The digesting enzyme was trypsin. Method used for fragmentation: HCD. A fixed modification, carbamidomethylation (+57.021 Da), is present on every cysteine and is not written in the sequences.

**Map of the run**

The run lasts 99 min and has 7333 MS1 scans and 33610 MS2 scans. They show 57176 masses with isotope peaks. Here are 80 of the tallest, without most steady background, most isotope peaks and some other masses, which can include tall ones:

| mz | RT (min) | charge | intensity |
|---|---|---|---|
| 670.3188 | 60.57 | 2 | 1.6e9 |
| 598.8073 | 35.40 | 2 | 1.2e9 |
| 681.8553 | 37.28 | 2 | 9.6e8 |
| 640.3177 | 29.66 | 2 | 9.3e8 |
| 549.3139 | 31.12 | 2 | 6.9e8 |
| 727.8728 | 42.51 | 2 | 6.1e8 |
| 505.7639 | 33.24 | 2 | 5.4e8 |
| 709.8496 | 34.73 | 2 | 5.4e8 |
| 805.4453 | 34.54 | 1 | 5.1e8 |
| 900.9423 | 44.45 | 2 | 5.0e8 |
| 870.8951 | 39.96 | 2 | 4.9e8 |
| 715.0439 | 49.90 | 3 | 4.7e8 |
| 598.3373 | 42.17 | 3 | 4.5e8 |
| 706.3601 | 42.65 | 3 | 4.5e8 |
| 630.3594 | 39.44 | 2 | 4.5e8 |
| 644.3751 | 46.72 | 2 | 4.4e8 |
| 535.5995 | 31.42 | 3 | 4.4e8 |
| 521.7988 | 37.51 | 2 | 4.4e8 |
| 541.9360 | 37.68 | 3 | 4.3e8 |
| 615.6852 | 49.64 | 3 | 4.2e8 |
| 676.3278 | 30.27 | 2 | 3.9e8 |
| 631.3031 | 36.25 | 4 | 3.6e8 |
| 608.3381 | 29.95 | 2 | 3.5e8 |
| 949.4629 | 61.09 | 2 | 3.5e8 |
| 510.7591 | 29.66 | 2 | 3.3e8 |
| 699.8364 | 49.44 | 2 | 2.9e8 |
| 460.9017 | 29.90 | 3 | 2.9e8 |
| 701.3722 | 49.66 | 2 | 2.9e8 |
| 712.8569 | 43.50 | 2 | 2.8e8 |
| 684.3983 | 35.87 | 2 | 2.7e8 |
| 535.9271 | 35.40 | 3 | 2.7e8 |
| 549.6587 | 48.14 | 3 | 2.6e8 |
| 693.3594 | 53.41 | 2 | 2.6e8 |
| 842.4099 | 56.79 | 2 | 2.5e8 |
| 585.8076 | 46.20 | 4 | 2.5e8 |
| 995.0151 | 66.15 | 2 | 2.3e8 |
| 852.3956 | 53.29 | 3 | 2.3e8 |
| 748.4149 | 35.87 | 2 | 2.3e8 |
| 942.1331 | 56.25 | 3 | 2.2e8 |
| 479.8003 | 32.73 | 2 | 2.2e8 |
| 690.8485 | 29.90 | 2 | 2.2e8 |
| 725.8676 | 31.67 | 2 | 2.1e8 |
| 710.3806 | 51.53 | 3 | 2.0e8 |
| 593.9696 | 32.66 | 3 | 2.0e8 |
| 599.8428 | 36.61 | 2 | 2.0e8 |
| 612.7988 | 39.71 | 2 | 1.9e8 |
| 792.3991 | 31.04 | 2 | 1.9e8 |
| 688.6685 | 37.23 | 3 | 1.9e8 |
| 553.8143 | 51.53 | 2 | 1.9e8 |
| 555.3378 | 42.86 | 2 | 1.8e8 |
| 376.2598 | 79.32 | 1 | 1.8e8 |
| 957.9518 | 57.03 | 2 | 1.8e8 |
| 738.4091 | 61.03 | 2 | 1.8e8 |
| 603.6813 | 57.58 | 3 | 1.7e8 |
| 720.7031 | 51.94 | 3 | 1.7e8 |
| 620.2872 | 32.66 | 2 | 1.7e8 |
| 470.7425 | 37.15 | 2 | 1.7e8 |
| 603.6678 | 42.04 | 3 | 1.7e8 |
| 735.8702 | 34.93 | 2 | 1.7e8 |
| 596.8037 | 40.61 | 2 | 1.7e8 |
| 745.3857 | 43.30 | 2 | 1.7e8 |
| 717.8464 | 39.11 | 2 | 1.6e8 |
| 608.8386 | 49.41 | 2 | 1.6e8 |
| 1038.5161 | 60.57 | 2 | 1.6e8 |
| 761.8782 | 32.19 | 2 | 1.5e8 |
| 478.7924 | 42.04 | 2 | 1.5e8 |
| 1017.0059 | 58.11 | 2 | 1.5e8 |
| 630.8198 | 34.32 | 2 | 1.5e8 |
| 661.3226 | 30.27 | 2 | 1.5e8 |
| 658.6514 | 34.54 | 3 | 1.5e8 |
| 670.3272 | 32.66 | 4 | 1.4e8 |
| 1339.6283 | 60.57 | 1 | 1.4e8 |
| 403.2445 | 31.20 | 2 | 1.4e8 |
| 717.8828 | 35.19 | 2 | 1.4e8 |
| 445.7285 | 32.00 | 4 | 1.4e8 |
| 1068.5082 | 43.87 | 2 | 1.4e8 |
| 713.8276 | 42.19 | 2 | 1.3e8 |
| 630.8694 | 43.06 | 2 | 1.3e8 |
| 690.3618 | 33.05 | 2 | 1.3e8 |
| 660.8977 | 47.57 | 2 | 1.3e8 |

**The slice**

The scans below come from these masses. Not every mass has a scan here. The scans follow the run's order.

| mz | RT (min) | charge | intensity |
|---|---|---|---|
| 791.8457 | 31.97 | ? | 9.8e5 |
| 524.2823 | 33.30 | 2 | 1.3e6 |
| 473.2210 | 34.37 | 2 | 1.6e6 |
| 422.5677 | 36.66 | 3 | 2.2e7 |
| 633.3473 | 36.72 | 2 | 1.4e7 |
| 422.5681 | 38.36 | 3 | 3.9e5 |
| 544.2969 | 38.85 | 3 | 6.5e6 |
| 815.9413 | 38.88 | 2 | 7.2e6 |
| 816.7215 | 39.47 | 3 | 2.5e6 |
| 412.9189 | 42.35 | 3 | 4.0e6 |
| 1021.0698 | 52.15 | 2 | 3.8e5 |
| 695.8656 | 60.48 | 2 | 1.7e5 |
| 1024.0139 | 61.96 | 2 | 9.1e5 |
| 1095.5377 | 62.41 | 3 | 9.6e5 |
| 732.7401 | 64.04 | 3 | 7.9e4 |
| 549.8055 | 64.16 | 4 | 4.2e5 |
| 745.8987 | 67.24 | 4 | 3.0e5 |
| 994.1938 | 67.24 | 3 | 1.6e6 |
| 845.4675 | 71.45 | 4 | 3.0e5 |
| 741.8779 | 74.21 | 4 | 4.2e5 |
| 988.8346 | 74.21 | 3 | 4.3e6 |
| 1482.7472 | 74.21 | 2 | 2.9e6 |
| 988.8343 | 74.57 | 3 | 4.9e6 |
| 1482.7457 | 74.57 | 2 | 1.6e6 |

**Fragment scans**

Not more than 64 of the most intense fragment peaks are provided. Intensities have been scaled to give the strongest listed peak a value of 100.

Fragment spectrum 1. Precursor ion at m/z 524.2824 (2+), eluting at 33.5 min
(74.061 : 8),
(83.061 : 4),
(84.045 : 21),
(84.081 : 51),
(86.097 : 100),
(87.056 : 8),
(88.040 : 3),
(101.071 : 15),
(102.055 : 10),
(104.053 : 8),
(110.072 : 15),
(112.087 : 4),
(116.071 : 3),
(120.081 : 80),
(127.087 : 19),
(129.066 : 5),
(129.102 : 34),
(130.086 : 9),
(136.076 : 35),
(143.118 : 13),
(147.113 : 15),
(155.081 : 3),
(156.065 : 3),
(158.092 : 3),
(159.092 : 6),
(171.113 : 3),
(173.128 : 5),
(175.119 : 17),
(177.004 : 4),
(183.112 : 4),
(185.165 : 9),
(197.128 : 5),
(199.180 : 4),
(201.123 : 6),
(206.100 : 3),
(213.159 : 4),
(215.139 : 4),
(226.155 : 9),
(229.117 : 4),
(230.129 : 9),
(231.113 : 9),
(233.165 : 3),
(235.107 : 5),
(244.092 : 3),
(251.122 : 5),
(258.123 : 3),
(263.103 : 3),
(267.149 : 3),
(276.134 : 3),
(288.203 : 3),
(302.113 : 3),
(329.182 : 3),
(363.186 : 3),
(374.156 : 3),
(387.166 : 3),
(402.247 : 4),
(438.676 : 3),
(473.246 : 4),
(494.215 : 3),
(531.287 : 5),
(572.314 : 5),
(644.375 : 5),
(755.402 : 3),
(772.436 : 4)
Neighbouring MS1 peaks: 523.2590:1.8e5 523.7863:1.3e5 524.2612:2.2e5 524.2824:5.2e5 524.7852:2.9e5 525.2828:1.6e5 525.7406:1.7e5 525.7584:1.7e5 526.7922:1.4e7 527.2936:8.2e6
Labelled peaks: 86.097 imm L/I, 120.081 imm F, 84.045 imm E-H2O, 175.119 y1, 101.071 a1, 102.055 imm E, 87.056 imm N, 531.287 y4, 644.375 y5, 112.087 imm R-NH3, 772.436 y6, 402.247 y3, 258.123 b2-H2O, 158.092 y1-NH3, 387.166 b3-NH3, 755.402 y6-NH3, 288.203 y2, 276.134 b2
Proposed peptide: QFQLENLR
Estimated probability: 0.99

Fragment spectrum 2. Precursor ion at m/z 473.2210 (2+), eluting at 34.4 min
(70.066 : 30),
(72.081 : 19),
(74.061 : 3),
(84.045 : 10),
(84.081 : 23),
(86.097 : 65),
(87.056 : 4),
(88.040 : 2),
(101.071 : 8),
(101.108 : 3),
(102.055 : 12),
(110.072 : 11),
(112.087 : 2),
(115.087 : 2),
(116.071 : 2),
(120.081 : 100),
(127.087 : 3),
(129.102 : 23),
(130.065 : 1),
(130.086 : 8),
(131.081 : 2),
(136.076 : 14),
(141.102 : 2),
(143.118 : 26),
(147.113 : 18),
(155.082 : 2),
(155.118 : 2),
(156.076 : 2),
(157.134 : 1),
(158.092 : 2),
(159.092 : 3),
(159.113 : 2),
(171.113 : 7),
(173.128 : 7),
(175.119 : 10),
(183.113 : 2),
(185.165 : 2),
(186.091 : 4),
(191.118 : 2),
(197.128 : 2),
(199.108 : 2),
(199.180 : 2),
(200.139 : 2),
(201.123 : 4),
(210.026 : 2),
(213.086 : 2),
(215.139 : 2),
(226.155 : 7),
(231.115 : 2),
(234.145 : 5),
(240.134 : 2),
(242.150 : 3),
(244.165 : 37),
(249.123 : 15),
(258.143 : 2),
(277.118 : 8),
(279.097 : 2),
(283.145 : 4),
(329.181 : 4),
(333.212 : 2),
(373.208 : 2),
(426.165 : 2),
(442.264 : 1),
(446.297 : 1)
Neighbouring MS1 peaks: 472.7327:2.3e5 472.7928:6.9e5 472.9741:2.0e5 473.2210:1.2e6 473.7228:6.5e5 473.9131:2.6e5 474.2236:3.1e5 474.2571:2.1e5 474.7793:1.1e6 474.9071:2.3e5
Labelled peaks: 120.081 imm F, 244.165 y2, 70.066 imm P, 129.102 y1-H2O, 84.081 imm K-NH3, 147.113 y1, 249.123 a2, 136.076 imm Y, 102.055 imm E, 84.045 imm E-H2O, 130.086 y1-NH3, 277.118 b2, 226.155 y2-H2O, 101.108 imm K, 88.040 imm D, 279.097 int(YD), 213.086 int(DP), 426.165 int(FYD)
Proposed peptide: FEFYDPK
Estimated probability: 0.80

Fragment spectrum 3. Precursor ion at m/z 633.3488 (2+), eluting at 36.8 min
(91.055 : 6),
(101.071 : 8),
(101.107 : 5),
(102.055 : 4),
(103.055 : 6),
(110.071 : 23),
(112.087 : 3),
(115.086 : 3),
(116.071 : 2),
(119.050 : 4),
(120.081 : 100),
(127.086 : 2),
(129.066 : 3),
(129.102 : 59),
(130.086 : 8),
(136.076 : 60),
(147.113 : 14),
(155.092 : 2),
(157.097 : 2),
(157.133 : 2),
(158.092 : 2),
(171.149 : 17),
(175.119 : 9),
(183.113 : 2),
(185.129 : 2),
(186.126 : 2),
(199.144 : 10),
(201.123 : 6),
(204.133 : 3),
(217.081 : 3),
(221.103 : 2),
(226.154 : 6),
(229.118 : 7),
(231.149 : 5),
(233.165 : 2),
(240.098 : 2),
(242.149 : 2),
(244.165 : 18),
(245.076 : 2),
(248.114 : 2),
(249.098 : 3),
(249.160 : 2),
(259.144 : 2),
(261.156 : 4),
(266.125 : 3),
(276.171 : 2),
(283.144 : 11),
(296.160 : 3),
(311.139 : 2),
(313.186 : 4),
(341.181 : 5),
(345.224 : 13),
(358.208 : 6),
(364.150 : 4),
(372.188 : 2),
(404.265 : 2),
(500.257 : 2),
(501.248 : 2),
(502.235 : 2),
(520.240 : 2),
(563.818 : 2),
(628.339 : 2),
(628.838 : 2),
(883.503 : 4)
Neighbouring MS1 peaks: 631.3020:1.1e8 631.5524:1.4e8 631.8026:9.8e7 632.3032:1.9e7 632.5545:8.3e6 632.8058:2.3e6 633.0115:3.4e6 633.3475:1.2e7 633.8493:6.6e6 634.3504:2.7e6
Labelled peaks: 120.081 imm F, 129.102 y1-H2O, 244.165 y2, 147.113 y1, 130.086 y1-NH3, 226.154 y2-H2O, 358.208 y3, 101.107 a1, 341.181 y3-NH3, 364.150 int(TDF), 276.171 b2, 259.144 b2-NH3
Proposed peptide: KFGVTDFINPK
Estimated probability: 0.90

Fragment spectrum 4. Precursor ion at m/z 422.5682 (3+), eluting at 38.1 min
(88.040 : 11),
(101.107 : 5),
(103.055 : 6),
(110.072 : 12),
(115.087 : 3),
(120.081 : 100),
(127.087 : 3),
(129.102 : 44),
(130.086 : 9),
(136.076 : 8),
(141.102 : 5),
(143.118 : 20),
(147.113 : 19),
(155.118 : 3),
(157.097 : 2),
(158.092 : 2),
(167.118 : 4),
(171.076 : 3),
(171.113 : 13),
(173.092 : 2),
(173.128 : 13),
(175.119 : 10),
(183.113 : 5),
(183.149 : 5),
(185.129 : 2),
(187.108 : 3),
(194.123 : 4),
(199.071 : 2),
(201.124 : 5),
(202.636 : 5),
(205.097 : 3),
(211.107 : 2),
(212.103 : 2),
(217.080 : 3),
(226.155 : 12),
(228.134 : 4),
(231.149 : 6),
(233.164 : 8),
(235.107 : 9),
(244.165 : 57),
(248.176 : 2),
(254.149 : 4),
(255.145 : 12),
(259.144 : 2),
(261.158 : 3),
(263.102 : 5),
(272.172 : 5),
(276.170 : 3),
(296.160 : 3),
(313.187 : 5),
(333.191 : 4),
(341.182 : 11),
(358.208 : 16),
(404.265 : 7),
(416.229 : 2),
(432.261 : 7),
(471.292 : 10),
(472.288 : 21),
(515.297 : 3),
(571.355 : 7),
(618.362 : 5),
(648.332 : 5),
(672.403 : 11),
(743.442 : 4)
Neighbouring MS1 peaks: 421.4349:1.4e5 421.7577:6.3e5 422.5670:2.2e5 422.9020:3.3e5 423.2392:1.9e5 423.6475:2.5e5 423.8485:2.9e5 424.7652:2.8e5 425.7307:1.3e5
The same neutral mass as scan 3, at another charge. Shared peaks include scan 3's b2, y1, y2 and y3.
Labelled peaks: 120.081 imm F, 244.165 y2, 129.102 y1-H2O, 147.113 y1, 358.208 y3, 173.128 int(VT-CO), 226.155 y2-H2O, 88.040 imm D, 341.182 y3-NH3, 471.292 y4, 235.107 int(DF-CO), 130.086 y1-NH3, 233.164 int(FI-CO), 404.265 a4, 432.261 b4, 183.113 int(VT-H2O), 618.362 y5, 648.332 b6, 201.124 int(VT), 101.107 a1, 263.102 int(DF), 228.134 int(IN), 333.191 b3, 276.170 b2, 217.080 int(TD), 261.158 int(FI), 205.097 int(FG), 515.297 b5-H2O, 157.097 int(GV), 199.071 int(TD-H2O), 158.092 b3-H2O^2, 248.176 a2, 259.144 b2-NH3, 212.103 int(NP)
Proposed peptide: KFGVTDFINPK
Estimated probability: 0.99

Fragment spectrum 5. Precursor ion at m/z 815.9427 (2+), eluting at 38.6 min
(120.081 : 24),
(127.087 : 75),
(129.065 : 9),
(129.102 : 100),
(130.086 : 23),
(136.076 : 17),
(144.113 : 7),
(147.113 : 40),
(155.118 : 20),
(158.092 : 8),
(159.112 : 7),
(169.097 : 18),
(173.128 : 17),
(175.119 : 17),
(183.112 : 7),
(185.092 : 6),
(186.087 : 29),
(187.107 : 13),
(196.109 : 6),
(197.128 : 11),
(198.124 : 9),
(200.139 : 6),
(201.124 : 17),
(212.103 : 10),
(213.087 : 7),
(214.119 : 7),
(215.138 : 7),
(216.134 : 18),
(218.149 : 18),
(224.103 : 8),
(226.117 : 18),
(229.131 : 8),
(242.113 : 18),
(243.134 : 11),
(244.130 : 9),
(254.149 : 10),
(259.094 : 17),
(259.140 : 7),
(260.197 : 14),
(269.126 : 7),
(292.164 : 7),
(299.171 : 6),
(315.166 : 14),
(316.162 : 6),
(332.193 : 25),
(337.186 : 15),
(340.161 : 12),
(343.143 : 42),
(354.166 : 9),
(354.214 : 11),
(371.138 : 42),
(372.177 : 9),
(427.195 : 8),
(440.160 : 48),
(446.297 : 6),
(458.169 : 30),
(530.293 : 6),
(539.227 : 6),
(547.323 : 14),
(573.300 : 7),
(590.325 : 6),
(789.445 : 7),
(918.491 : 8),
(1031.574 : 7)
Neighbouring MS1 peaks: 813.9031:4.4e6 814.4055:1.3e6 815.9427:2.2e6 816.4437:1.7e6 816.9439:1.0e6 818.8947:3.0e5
Labelled peaks: 129.102 y1-H2O, 147.113 y1, 332.193 y3, 130.086 y1-NH3, 218.149 y2, 169.097 b2-H2O, 201.124 y2-NH3, 315.166 y3-NH3, 547.323 y5, 187.107 b2, 372.177 int(IEE), 354.166 int(IEE-H2O), 918.491 y8, 1031.574 y9, 159.112 a2, 789.445 y7, 530.293 y5-NH3, 200.139 y2-H2O
Proposed peptide: VSREQIEELSKNAK
Estimated probability: 0.99

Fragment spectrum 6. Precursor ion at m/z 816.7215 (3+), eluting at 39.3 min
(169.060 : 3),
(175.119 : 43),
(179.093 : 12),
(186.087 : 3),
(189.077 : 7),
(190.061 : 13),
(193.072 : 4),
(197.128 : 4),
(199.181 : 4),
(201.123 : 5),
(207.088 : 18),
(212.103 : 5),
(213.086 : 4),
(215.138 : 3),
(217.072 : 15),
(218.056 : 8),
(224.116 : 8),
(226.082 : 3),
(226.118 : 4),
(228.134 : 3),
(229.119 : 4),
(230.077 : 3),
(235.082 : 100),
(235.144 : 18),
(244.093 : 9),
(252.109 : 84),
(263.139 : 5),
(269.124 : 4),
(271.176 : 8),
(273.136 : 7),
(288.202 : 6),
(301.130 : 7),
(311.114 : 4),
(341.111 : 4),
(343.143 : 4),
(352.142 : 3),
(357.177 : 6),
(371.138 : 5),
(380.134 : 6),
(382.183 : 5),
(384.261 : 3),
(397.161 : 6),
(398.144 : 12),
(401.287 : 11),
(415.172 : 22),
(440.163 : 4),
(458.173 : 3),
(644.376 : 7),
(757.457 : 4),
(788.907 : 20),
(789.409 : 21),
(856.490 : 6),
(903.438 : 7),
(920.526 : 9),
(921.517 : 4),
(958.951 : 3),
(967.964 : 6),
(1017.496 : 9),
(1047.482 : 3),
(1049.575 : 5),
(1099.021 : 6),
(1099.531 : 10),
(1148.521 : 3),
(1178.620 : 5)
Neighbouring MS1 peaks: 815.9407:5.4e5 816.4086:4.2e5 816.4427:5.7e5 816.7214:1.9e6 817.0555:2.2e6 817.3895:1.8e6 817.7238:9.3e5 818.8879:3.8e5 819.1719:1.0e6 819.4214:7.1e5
Labelled peaks: 235.082 b2-NH3, 252.109 b2, 175.119 y1, 415.172 b3, 789.409 y13^2 13C, 788.907 y13^2, 235.144 int(YV-CO), 398.144 b3-NH3, 401.287 y3, 1099.531 y19^2 13C, 1017.496 y18^2, 920.526 y7, 244.093 int(NE), 224.116 a2, 271.176 y2-NH3, 903.438 y16^2, 301.130 int(HY), 644.376 y5, 273.136 int(HY-CO), 357.177 int(INE), 967.964 y17^2, 397.161 b3-H2O, 288.202 y2, 1099.021 y19^2, 263.139 int(YV), 201.123 int(VE-CO), 757.457 y6, 229.119 int(VE), 230.077 int(GGD), 228.134 int(IN), 226.082 int(NE-H2O), 958.951 y17-H2O^2, 384.261 y3-NH3
Proposed peptide: NHYVEGGDAGNREEYINELIR
Estimated probability: 0.99

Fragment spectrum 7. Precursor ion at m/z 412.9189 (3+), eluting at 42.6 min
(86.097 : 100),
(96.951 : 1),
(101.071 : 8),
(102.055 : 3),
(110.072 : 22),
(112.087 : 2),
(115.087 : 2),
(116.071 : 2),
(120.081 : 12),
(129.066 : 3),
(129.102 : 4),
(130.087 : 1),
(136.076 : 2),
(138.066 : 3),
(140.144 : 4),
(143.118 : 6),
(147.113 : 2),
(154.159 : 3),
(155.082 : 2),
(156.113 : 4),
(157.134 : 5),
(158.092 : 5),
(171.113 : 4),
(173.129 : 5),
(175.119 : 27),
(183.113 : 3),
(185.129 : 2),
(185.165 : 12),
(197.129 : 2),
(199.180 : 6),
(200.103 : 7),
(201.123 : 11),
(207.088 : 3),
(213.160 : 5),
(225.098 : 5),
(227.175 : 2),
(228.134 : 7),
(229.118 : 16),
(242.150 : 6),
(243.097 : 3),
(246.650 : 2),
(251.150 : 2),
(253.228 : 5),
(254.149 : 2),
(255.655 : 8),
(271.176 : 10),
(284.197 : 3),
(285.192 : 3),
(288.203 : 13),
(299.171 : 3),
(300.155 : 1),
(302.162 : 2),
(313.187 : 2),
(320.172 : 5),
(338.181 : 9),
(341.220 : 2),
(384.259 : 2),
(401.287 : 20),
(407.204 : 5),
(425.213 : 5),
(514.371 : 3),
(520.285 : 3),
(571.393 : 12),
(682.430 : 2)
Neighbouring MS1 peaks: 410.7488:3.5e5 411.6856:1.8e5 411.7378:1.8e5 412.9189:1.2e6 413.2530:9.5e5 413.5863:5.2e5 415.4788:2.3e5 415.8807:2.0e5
Labelled peaks: 86.097 imm L/I, 175.119 y1, 110.072 imm H, 401.287 y3, 288.203 y2, 571.393 y5, 201.123 b2, 271.176 y2-NH3, 338.181 b3, 101.071 imm Q, 199.180 int(LL-CO), 143.118 int(GL-CO), 242.150 int(LQ), 225.098 int(HS), 425.213 b4, 173.129 a2, 407.204 b4-H2O, 158.092 y1-NH3, 320.172 b3-H2O, 171.113 int(GL), 299.171 int(LQG), 514.371 y4, 207.088 int(HS-H2O), 520.285 b5-H2O, 284.197 int(GLL), 183.113 b2-H2O, 112.087 imm R-NH3, 227.175 int(LL), 384.259 y3-NH3, 682.430 y6-NH3, 251.150 int(LH)
Proposed peptide: SLHSLQGLLLR
Estimated probability: 0.99

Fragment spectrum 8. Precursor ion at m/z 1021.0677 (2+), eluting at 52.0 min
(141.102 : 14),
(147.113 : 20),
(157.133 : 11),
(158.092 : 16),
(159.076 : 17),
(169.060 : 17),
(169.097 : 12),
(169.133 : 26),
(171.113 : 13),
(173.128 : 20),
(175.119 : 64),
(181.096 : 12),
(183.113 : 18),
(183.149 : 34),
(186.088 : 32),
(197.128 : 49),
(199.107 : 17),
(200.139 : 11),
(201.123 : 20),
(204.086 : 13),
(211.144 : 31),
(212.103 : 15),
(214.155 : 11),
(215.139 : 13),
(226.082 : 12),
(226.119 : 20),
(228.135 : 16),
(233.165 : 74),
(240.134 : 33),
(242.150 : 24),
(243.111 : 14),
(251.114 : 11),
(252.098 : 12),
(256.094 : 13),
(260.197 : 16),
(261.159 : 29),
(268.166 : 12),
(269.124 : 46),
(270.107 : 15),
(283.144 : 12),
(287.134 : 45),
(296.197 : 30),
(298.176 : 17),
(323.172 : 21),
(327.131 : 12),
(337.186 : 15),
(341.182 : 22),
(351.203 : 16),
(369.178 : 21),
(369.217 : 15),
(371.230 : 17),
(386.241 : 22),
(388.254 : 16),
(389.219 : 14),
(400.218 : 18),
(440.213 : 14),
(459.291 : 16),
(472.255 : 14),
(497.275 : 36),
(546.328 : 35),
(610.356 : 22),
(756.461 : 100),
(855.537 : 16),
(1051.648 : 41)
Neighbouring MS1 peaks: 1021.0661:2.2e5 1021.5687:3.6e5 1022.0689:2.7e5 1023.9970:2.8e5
Labelled peaks: 756.461 y7, 233.165 a2, 269.124 int(QGT-H2O), 287.134 int(QGT), 1051.648 y10, 497.275 int(PISAQ), 546.328 y5, 296.197 int(PVV), 261.159 b2, 610.356 int(PISAQL), 147.113 y1, 400.218 int(IQGT), 298.176 int(PIS), 371.230 y3-NH3, 388.254 y3, 260.197 y2, 459.291 y4, 855.537 y8, 389.219 b3, 268.166 int(APV)
Proposed peptide: FIQGTVADSAPVVPISAQLK
Estimated probability: 0.98

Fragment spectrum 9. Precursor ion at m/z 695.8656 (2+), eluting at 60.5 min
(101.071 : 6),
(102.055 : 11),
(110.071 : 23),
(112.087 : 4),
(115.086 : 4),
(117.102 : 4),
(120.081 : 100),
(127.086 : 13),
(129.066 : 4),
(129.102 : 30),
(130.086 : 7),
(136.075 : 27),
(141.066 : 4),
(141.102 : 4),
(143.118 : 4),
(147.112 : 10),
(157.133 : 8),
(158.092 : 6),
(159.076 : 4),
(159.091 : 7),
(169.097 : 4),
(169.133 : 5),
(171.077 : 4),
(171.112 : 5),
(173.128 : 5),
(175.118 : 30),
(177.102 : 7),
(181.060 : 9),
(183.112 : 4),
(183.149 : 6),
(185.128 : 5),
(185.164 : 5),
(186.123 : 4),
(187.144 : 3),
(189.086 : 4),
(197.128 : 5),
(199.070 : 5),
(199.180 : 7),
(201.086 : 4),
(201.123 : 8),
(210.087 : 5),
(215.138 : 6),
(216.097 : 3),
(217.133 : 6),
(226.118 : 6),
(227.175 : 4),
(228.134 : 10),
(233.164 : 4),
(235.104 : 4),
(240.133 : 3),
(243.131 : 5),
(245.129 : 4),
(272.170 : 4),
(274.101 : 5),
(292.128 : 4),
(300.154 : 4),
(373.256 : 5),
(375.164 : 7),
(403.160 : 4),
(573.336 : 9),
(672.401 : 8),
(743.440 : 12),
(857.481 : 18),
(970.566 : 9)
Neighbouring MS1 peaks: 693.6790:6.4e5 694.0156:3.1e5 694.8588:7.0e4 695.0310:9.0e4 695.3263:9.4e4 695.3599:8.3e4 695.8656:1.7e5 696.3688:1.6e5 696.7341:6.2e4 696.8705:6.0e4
Labelled peaks: 120.081 imm F, 175.118 y1, 857.481 y8, 743.440 y7, 102.055 a1, 228.134 int(LN), 573.336 y5, 970.566 y9, 672.401 y6, 158.092 y1-NH3, 171.112 int(AV), 274.101 b3, 199.070 b2-H2O, 373.256 y3, 300.154 int(VAE), 201.086 int(AE), 143.118 int(AV-CO), 112.087 imm R-NH3, 403.160 b4-H2O, 292.128 int(SGF), 189.086 a2
Proposed peptide: ESGFLNAVAEVVR
Estimated probability: 0.90

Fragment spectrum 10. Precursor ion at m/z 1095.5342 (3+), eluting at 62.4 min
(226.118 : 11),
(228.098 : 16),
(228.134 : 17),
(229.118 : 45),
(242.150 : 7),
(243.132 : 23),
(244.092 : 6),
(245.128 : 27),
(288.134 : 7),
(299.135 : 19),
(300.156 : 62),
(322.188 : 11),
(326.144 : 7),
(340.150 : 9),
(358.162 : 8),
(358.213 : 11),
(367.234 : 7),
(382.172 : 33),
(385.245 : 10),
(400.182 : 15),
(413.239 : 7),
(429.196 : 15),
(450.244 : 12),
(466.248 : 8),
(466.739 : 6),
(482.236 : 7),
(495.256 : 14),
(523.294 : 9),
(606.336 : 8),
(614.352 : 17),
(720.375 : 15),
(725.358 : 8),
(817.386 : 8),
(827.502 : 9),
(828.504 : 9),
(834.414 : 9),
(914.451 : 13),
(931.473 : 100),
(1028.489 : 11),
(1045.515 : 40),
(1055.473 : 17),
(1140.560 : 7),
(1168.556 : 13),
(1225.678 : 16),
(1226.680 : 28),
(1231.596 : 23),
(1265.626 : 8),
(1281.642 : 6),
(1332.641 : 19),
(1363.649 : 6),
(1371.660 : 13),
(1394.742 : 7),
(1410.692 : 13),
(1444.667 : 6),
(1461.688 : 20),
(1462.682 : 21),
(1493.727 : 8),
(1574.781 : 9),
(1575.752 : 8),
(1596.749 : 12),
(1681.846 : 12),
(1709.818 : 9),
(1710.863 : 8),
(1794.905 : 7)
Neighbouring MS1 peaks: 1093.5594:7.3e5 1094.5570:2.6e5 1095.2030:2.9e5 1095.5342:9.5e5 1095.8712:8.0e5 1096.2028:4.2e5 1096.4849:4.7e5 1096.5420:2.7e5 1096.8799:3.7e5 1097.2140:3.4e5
Labelled peaks: 931.473 y7, 300.156 b3, 229.118 b2, 1045.515 y8, 1231.596 y9, 243.132 int(LE), 1462.682 y11 13C, 1461.688 y11, 1332.641 y10, 228.134 int(GGL), 429.196 int(DALE), 914.451 y7-NH3, 1168.556 b21-NH3^2, 1371.660 y23^2, 450.244 y3, 1596.749 b15, 322.188 y2, 1028.489 y8-NH3, 385.245 a4, 1709.818 b16, 1574.781 y12, 1265.626 y21^2, 466.248 y7^2, 606.336 y4, 725.358 int(PDNRIE), 413.239 b4, 288.134 int(TW), 326.144 int(NPN), 1444.667 y11-NH3, 244.092 int(EGG)
Proposed peptide: LDALEPDNRIESEGGLIETWNPNNRQFR picked at isotope +1
Estimated probability: 0.85

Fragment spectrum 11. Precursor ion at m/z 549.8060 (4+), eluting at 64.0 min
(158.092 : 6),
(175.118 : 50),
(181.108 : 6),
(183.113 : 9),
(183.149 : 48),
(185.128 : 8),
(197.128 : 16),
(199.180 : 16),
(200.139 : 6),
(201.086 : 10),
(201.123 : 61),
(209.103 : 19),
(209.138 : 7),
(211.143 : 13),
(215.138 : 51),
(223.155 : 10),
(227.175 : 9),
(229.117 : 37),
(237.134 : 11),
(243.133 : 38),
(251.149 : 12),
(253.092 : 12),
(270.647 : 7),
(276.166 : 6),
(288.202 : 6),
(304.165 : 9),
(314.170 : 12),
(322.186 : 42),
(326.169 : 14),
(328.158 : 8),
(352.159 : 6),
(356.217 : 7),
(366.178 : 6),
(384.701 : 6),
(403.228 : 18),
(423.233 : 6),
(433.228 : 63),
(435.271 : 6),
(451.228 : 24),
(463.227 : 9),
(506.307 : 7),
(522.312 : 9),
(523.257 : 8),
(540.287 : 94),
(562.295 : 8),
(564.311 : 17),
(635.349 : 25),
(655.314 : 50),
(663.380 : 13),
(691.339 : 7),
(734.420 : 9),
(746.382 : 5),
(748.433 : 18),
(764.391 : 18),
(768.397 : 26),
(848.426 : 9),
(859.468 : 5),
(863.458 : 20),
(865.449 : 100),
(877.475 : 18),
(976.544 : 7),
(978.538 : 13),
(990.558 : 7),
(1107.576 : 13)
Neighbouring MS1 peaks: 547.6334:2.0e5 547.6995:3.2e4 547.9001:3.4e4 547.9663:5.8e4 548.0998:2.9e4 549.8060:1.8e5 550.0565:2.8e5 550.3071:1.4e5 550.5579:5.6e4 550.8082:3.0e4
Labelled peaks: 865.449 y7, 540.287 y4, 433.228 y7^2, 201.123 a2, 215.138 int(EI-CO), 655.314 y5, 175.118 y1, 183.149 int(LP-CO), 322.186 int(IAH), 243.133 int(EI), 229.117 b2, 768.397 y6, 451.228 int(EIAH), 863.458 b8, 209.103 int(AH), 403.228 y3, 199.180 int(LI-CO), 326.169 int(PID), 211.143 int(LP), 978.538 y8, 1107.576 y9, 663.380 b6, 253.092 int(DH), 314.170 int(EIA), 251.149 int(HI), 237.134 int(HV), 201.086 int(AE), 223.155 int(HI-CO), 734.420 b7, 227.175 int(LI), 463.227 int(PIDH), 848.426 y7-NH3, 562.295 int(PIDHV), 523.257 y4-NH3, 185.128 int(IA), 328.158 y5^2, 209.138 int(HV-CO), 691.339 int(PIDHVE), 976.544 b9, 356.217 int(ELI), 270.647 y4^2, 384.701 y6^2, 435.271 int(IAHI), 181.108 int(AH-CO), 352.159 int(DHV), 158.092 y1-NH3, 366.178 int(IDH)
Proposed peptide: VEIAHIAELIELPIDHVER
Estimated probability: 0.99

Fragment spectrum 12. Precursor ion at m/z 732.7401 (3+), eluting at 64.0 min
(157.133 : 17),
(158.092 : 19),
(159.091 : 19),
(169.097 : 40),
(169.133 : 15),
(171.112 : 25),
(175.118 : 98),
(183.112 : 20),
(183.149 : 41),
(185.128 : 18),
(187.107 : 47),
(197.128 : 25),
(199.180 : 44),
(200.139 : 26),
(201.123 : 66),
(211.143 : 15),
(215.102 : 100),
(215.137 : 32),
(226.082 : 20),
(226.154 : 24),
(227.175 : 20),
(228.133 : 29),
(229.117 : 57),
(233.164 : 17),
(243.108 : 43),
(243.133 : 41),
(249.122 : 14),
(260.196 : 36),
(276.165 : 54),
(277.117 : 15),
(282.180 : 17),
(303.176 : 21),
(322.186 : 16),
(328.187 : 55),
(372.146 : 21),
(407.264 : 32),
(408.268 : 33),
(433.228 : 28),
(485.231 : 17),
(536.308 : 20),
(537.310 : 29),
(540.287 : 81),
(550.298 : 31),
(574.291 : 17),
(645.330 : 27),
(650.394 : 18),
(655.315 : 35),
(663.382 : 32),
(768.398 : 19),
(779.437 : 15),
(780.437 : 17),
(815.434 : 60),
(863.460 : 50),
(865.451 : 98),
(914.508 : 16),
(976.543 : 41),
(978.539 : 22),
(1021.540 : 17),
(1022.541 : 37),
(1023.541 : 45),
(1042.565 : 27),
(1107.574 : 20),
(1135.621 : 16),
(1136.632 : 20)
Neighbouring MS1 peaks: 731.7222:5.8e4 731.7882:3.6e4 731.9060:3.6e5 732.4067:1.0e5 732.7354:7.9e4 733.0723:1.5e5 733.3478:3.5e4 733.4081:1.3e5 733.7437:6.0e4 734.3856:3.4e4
Same neutral mass as scan 11, in a different charge state and at about the same time. The peaks in common include scan 11's y1, y4, y5, y6, y7, y7^2, y8 and y9.
Labelled peaks: 865.451 y7, 175.118 y1, 540.287 y4, 201.123 a2, 229.117 b2, 863.460 b8, 976.543 b9, 655.315 y5, 663.382 b6, 550.298 b5, 433.228 y7^2, 978.539 y8, 1107.574 y9, 536.308 b10-H2O^2, 158.092 y1-NH3, 768.398 y6, 322.186 int(IAH)
Proposed peptide: VEIAHIAELIELPIDHVER
Estimated probability: 0.99

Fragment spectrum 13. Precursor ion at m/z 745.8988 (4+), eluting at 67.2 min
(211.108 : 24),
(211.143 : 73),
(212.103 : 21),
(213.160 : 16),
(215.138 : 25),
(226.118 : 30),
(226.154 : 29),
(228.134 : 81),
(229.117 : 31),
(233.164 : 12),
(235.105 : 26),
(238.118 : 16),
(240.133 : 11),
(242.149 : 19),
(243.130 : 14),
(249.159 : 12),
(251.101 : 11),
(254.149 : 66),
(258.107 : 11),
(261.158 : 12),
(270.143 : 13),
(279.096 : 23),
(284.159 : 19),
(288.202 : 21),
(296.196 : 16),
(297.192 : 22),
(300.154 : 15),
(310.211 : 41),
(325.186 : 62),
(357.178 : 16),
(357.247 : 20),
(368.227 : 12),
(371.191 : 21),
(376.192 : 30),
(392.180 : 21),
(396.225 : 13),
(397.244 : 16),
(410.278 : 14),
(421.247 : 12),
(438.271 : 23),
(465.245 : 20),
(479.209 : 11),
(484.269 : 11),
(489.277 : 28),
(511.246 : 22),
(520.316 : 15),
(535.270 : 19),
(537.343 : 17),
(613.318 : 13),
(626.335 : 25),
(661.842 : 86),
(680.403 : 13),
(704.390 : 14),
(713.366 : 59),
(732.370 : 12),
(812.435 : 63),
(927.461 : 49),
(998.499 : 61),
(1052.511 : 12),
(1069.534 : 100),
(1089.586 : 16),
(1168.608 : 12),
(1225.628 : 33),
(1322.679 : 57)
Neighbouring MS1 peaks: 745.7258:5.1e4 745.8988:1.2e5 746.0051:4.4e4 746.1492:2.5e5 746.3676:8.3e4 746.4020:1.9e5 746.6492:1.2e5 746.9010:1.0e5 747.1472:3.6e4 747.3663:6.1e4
Labelled peaks: 1069.534 y10, 661.842 y13^2, 228.134 b2, 211.143 int(PL), 254.149 int(PGV), 812.435 y7, 325.186 b3, 998.499 y9, 713.366 y6, 1322.679 y13, 927.461 y8, 310.211 int(PLV), 1225.628 y12, 229.117 int(DI), 376.192 y3, 489.277 y4, 626.335 y5, 215.138 int(TL), 211.108 b2-NH3, 279.096 int(YD), 438.271 b4, 511.246 int(PGVAAD), 297.192 a3, 392.180 int(LYD), 212.103 int(NP), 535.270 y10^2, 242.149 int(IAG), 537.343 b5, 397.244 int(PLVS), 357.178 int(DIAG), 213.160 int(LV), 300.154 int(DIA), 520.316 b5-NH3, 410.278 a4, 613.318 y12^2, 396.225 int(PGVAA), 1168.608 y11, 732.370 y15-NH3^2, 421.247 b4-NH3, 1052.511 y10-NH3, 251.101 int(YD-CO), 258.107 int(AAD), 479.209 int(SLYD)
Proposed peptide: LNPLVSTLSLYDIAGTPGVAADVSHINSR
Estimated probability: 0.99

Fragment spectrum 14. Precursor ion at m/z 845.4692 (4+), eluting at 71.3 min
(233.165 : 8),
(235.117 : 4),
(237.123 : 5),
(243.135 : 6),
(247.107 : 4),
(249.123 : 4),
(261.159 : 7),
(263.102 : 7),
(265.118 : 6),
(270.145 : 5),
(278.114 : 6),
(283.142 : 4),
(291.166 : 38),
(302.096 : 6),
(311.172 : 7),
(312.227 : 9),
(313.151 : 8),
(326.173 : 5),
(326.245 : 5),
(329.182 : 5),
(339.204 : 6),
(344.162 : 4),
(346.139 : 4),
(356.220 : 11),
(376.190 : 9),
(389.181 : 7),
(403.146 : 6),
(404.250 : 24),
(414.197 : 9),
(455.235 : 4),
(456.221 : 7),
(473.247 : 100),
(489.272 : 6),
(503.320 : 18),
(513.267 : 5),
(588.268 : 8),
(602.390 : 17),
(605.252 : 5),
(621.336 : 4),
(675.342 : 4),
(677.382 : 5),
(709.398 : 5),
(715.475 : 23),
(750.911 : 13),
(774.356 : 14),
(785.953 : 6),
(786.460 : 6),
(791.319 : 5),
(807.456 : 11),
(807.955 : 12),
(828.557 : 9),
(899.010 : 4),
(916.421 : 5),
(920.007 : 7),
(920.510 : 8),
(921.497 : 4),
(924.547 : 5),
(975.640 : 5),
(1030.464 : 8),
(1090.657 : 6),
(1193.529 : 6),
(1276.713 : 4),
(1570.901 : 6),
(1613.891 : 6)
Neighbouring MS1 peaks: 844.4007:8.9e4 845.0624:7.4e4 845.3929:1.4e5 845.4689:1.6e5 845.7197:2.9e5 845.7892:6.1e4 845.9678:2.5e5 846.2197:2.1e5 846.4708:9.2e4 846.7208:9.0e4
Labelled peaks: 291.166 y3, 404.250 y4, 715.475 y7, 503.320 y5, 602.390 y6, 750.911 b12^2, 807.955 b13^2 13C, 356.220 b3, 807.456 b13^2, 376.190 int(DFI), 828.557 y8, 312.227 int(LVV), 920.510 b15^2 13C, 389.181 int(PQY), 920.007 b15^2, 1613.891 b13, 489.272 int(DFIL), 339.204 int(LPQ), 403.146 int(TDAD), 1090.657 y10, 302.096 int(DAD), 677.382 b11^2, 326.245 int(ILV), 975.640 y9, 1276.713 y12
Proposed peptide: LLEYK(+43.01)SKPHTLFLPQYTDADFILVVLSGK
Estimated probability: 0.35
Could also be: LLEYKSK(+43.01)PHTLFLPQYTDADFILVVLSGK - 0.25; LLEYKSK(+43.01)PHTIFLPQYTDADFILVVLSGK - 0.25

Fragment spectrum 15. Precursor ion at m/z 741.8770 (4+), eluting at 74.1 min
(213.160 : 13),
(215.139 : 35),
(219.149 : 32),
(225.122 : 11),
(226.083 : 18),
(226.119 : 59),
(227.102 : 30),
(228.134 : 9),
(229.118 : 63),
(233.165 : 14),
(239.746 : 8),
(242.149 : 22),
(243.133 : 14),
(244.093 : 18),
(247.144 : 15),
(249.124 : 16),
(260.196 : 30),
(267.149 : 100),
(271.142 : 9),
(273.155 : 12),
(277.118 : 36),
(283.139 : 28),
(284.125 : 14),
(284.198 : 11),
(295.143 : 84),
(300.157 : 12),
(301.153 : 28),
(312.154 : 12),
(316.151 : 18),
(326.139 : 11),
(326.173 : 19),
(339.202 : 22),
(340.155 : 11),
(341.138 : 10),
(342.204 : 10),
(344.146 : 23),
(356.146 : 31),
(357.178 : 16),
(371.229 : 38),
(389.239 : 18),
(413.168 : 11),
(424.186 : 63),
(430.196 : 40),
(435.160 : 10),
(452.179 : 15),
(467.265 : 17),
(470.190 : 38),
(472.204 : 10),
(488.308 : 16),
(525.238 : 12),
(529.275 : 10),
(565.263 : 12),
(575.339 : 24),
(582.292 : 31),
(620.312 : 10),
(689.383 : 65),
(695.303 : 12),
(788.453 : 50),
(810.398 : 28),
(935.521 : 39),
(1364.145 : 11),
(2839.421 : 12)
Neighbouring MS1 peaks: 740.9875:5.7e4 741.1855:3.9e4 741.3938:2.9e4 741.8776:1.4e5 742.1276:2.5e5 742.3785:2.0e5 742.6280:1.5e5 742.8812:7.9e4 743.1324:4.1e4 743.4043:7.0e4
Labelled peaks: 267.149 a2, 295.143 b2, 689.383 y6, 424.186 b3, 788.453 y7, 430.196 int(NSVE), 935.521 y8, 470.190 int(PEEN), 371.229 y3-H2O, 356.146 int(PEE), 260.196 y2, 575.339 y5, 344.146 int(DLD), 339.202 int(PQL), 389.239 y3, 316.151 int(SVE), 488.308 y4, 357.178 int(LQD), 695.303 int(PEENPQ), 620.312 b5-H2O, 342.204 int(LDI), 472.204 int(QDLD)
Proposed peptide: FFEITPEENPQLQDLDIFVNSVEIK
Estimated probability: 0.90

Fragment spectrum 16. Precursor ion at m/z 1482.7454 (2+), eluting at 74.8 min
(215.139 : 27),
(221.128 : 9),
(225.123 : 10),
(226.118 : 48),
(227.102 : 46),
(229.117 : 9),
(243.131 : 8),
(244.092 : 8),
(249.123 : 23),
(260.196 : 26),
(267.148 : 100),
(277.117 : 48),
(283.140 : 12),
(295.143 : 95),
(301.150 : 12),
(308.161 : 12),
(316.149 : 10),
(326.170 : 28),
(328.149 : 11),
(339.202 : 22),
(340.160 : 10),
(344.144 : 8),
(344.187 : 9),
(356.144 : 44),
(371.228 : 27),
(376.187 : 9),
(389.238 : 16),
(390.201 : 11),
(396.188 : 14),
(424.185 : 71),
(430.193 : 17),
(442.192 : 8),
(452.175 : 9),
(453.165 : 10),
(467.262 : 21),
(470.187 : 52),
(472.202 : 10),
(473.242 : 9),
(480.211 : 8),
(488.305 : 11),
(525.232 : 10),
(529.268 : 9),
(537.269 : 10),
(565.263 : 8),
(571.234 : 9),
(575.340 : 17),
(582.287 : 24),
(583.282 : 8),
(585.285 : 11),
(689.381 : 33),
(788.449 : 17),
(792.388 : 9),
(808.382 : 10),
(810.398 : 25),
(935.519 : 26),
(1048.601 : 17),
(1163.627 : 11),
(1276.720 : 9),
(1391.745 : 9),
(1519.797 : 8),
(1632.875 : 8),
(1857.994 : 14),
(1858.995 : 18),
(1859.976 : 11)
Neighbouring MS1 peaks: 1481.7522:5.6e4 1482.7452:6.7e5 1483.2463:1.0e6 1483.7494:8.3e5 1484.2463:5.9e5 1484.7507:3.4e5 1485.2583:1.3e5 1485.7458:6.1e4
Same neutral mass as scan 15, in a different charge state. Recurring here: that scan's b3, y2, y3, y4, y5, y6, y7 and y8.
Labelled peaks: 267.148 a2, 295.143 b2, 424.185 b3, 470.187 int(PEEN), 277.117 int(FE), 226.118 int(PQ), 227.102 int(PE), 356.144 int(PEE), 689.381 y6, 215.139 int(IT), 371.228 y3-H2O, 260.196 y2, 935.519 y8, 582.287 int(PQLQD), 249.123 int(FE-CO), 339.202 int(PQL), 467.262 int(PQLQ), 1858.995 y16 13C, 1048.601 y9, 575.340 y5, 430.193 int(NSVE), 788.449 y7, 389.238 y3, 1857.994 y16, 396.188 a3, 301.150 int(VNS), 283.140 int(VNS-H2O), 1163.627 y10, 328.149 int(TPE), 488.305 y4, 390.201 int(FEI), 472.202 int(QDLD), 340.160 int(NPQ), 537.269 b4, 316.149 int(SVE), 1276.720 y11, 229.117 int(DL), 1391.745 y12, 376.187 int(DIF), 244.092 int(EN), 344.144 int(DLD), 1519.797 y13, 1632.875 y14
Proposed peptide: FFEITPEENPQLQDLDIFVNSVEIK
Estimated probability: 0.99

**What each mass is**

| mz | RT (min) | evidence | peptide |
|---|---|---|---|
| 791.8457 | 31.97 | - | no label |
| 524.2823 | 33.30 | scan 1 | QFQLENLR |
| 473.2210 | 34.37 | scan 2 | FEFYDPK (uncertain) |
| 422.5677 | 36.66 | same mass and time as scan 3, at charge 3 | KFGVTDFINPK |
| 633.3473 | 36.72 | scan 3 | KFGVTDFINPK |
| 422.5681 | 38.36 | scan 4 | KFGVTDFINPK |
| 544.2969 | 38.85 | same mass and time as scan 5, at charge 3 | VSREQIEELSKNAK |
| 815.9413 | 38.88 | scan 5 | VSREQIEELSKNAK |
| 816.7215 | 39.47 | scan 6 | NHYVEGGDAGNREEYINELIR |
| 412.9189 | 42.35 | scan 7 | SLHSLQGLLLR |
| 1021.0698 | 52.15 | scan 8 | FIQGTVADSAPVVPISAQLK |
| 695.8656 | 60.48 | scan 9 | ESGFLNAVAEVVR |
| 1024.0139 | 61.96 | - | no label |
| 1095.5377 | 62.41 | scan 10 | LDALEPDNRIESEGGLIETWNPNNRQFR picked at isotope +1 |
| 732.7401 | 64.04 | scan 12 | VEIAHIAELIELPIDHVER |
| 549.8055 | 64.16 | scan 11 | VEIAHIAELIELPIDHVER |
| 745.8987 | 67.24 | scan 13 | LNPLVSTLSLYDIAGTPGVAADVSHINSR |
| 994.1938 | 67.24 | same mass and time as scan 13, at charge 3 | LNPLVSTLSLYDIAGTPGVAADVSHINSR |
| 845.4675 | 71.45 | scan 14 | LLEYK(+43.01)SKPHTLFLPQYTDADFILVVLSGK (site uncertain) |
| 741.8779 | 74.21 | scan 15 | FFEITPEENPQLQDLDIFVNSVEIK |
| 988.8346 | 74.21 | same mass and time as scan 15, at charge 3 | FFEITPEENPQLQDLDIFVNSVEIK |
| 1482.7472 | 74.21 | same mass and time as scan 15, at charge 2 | FFEITPEENPQLQDLDIFVNSVEIK |
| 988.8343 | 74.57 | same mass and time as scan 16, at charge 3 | FFEITPEENPQLQDLDIFVNSVEIK |
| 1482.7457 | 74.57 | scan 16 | FFEITPEENPQLQDLDIFVNSVEIK |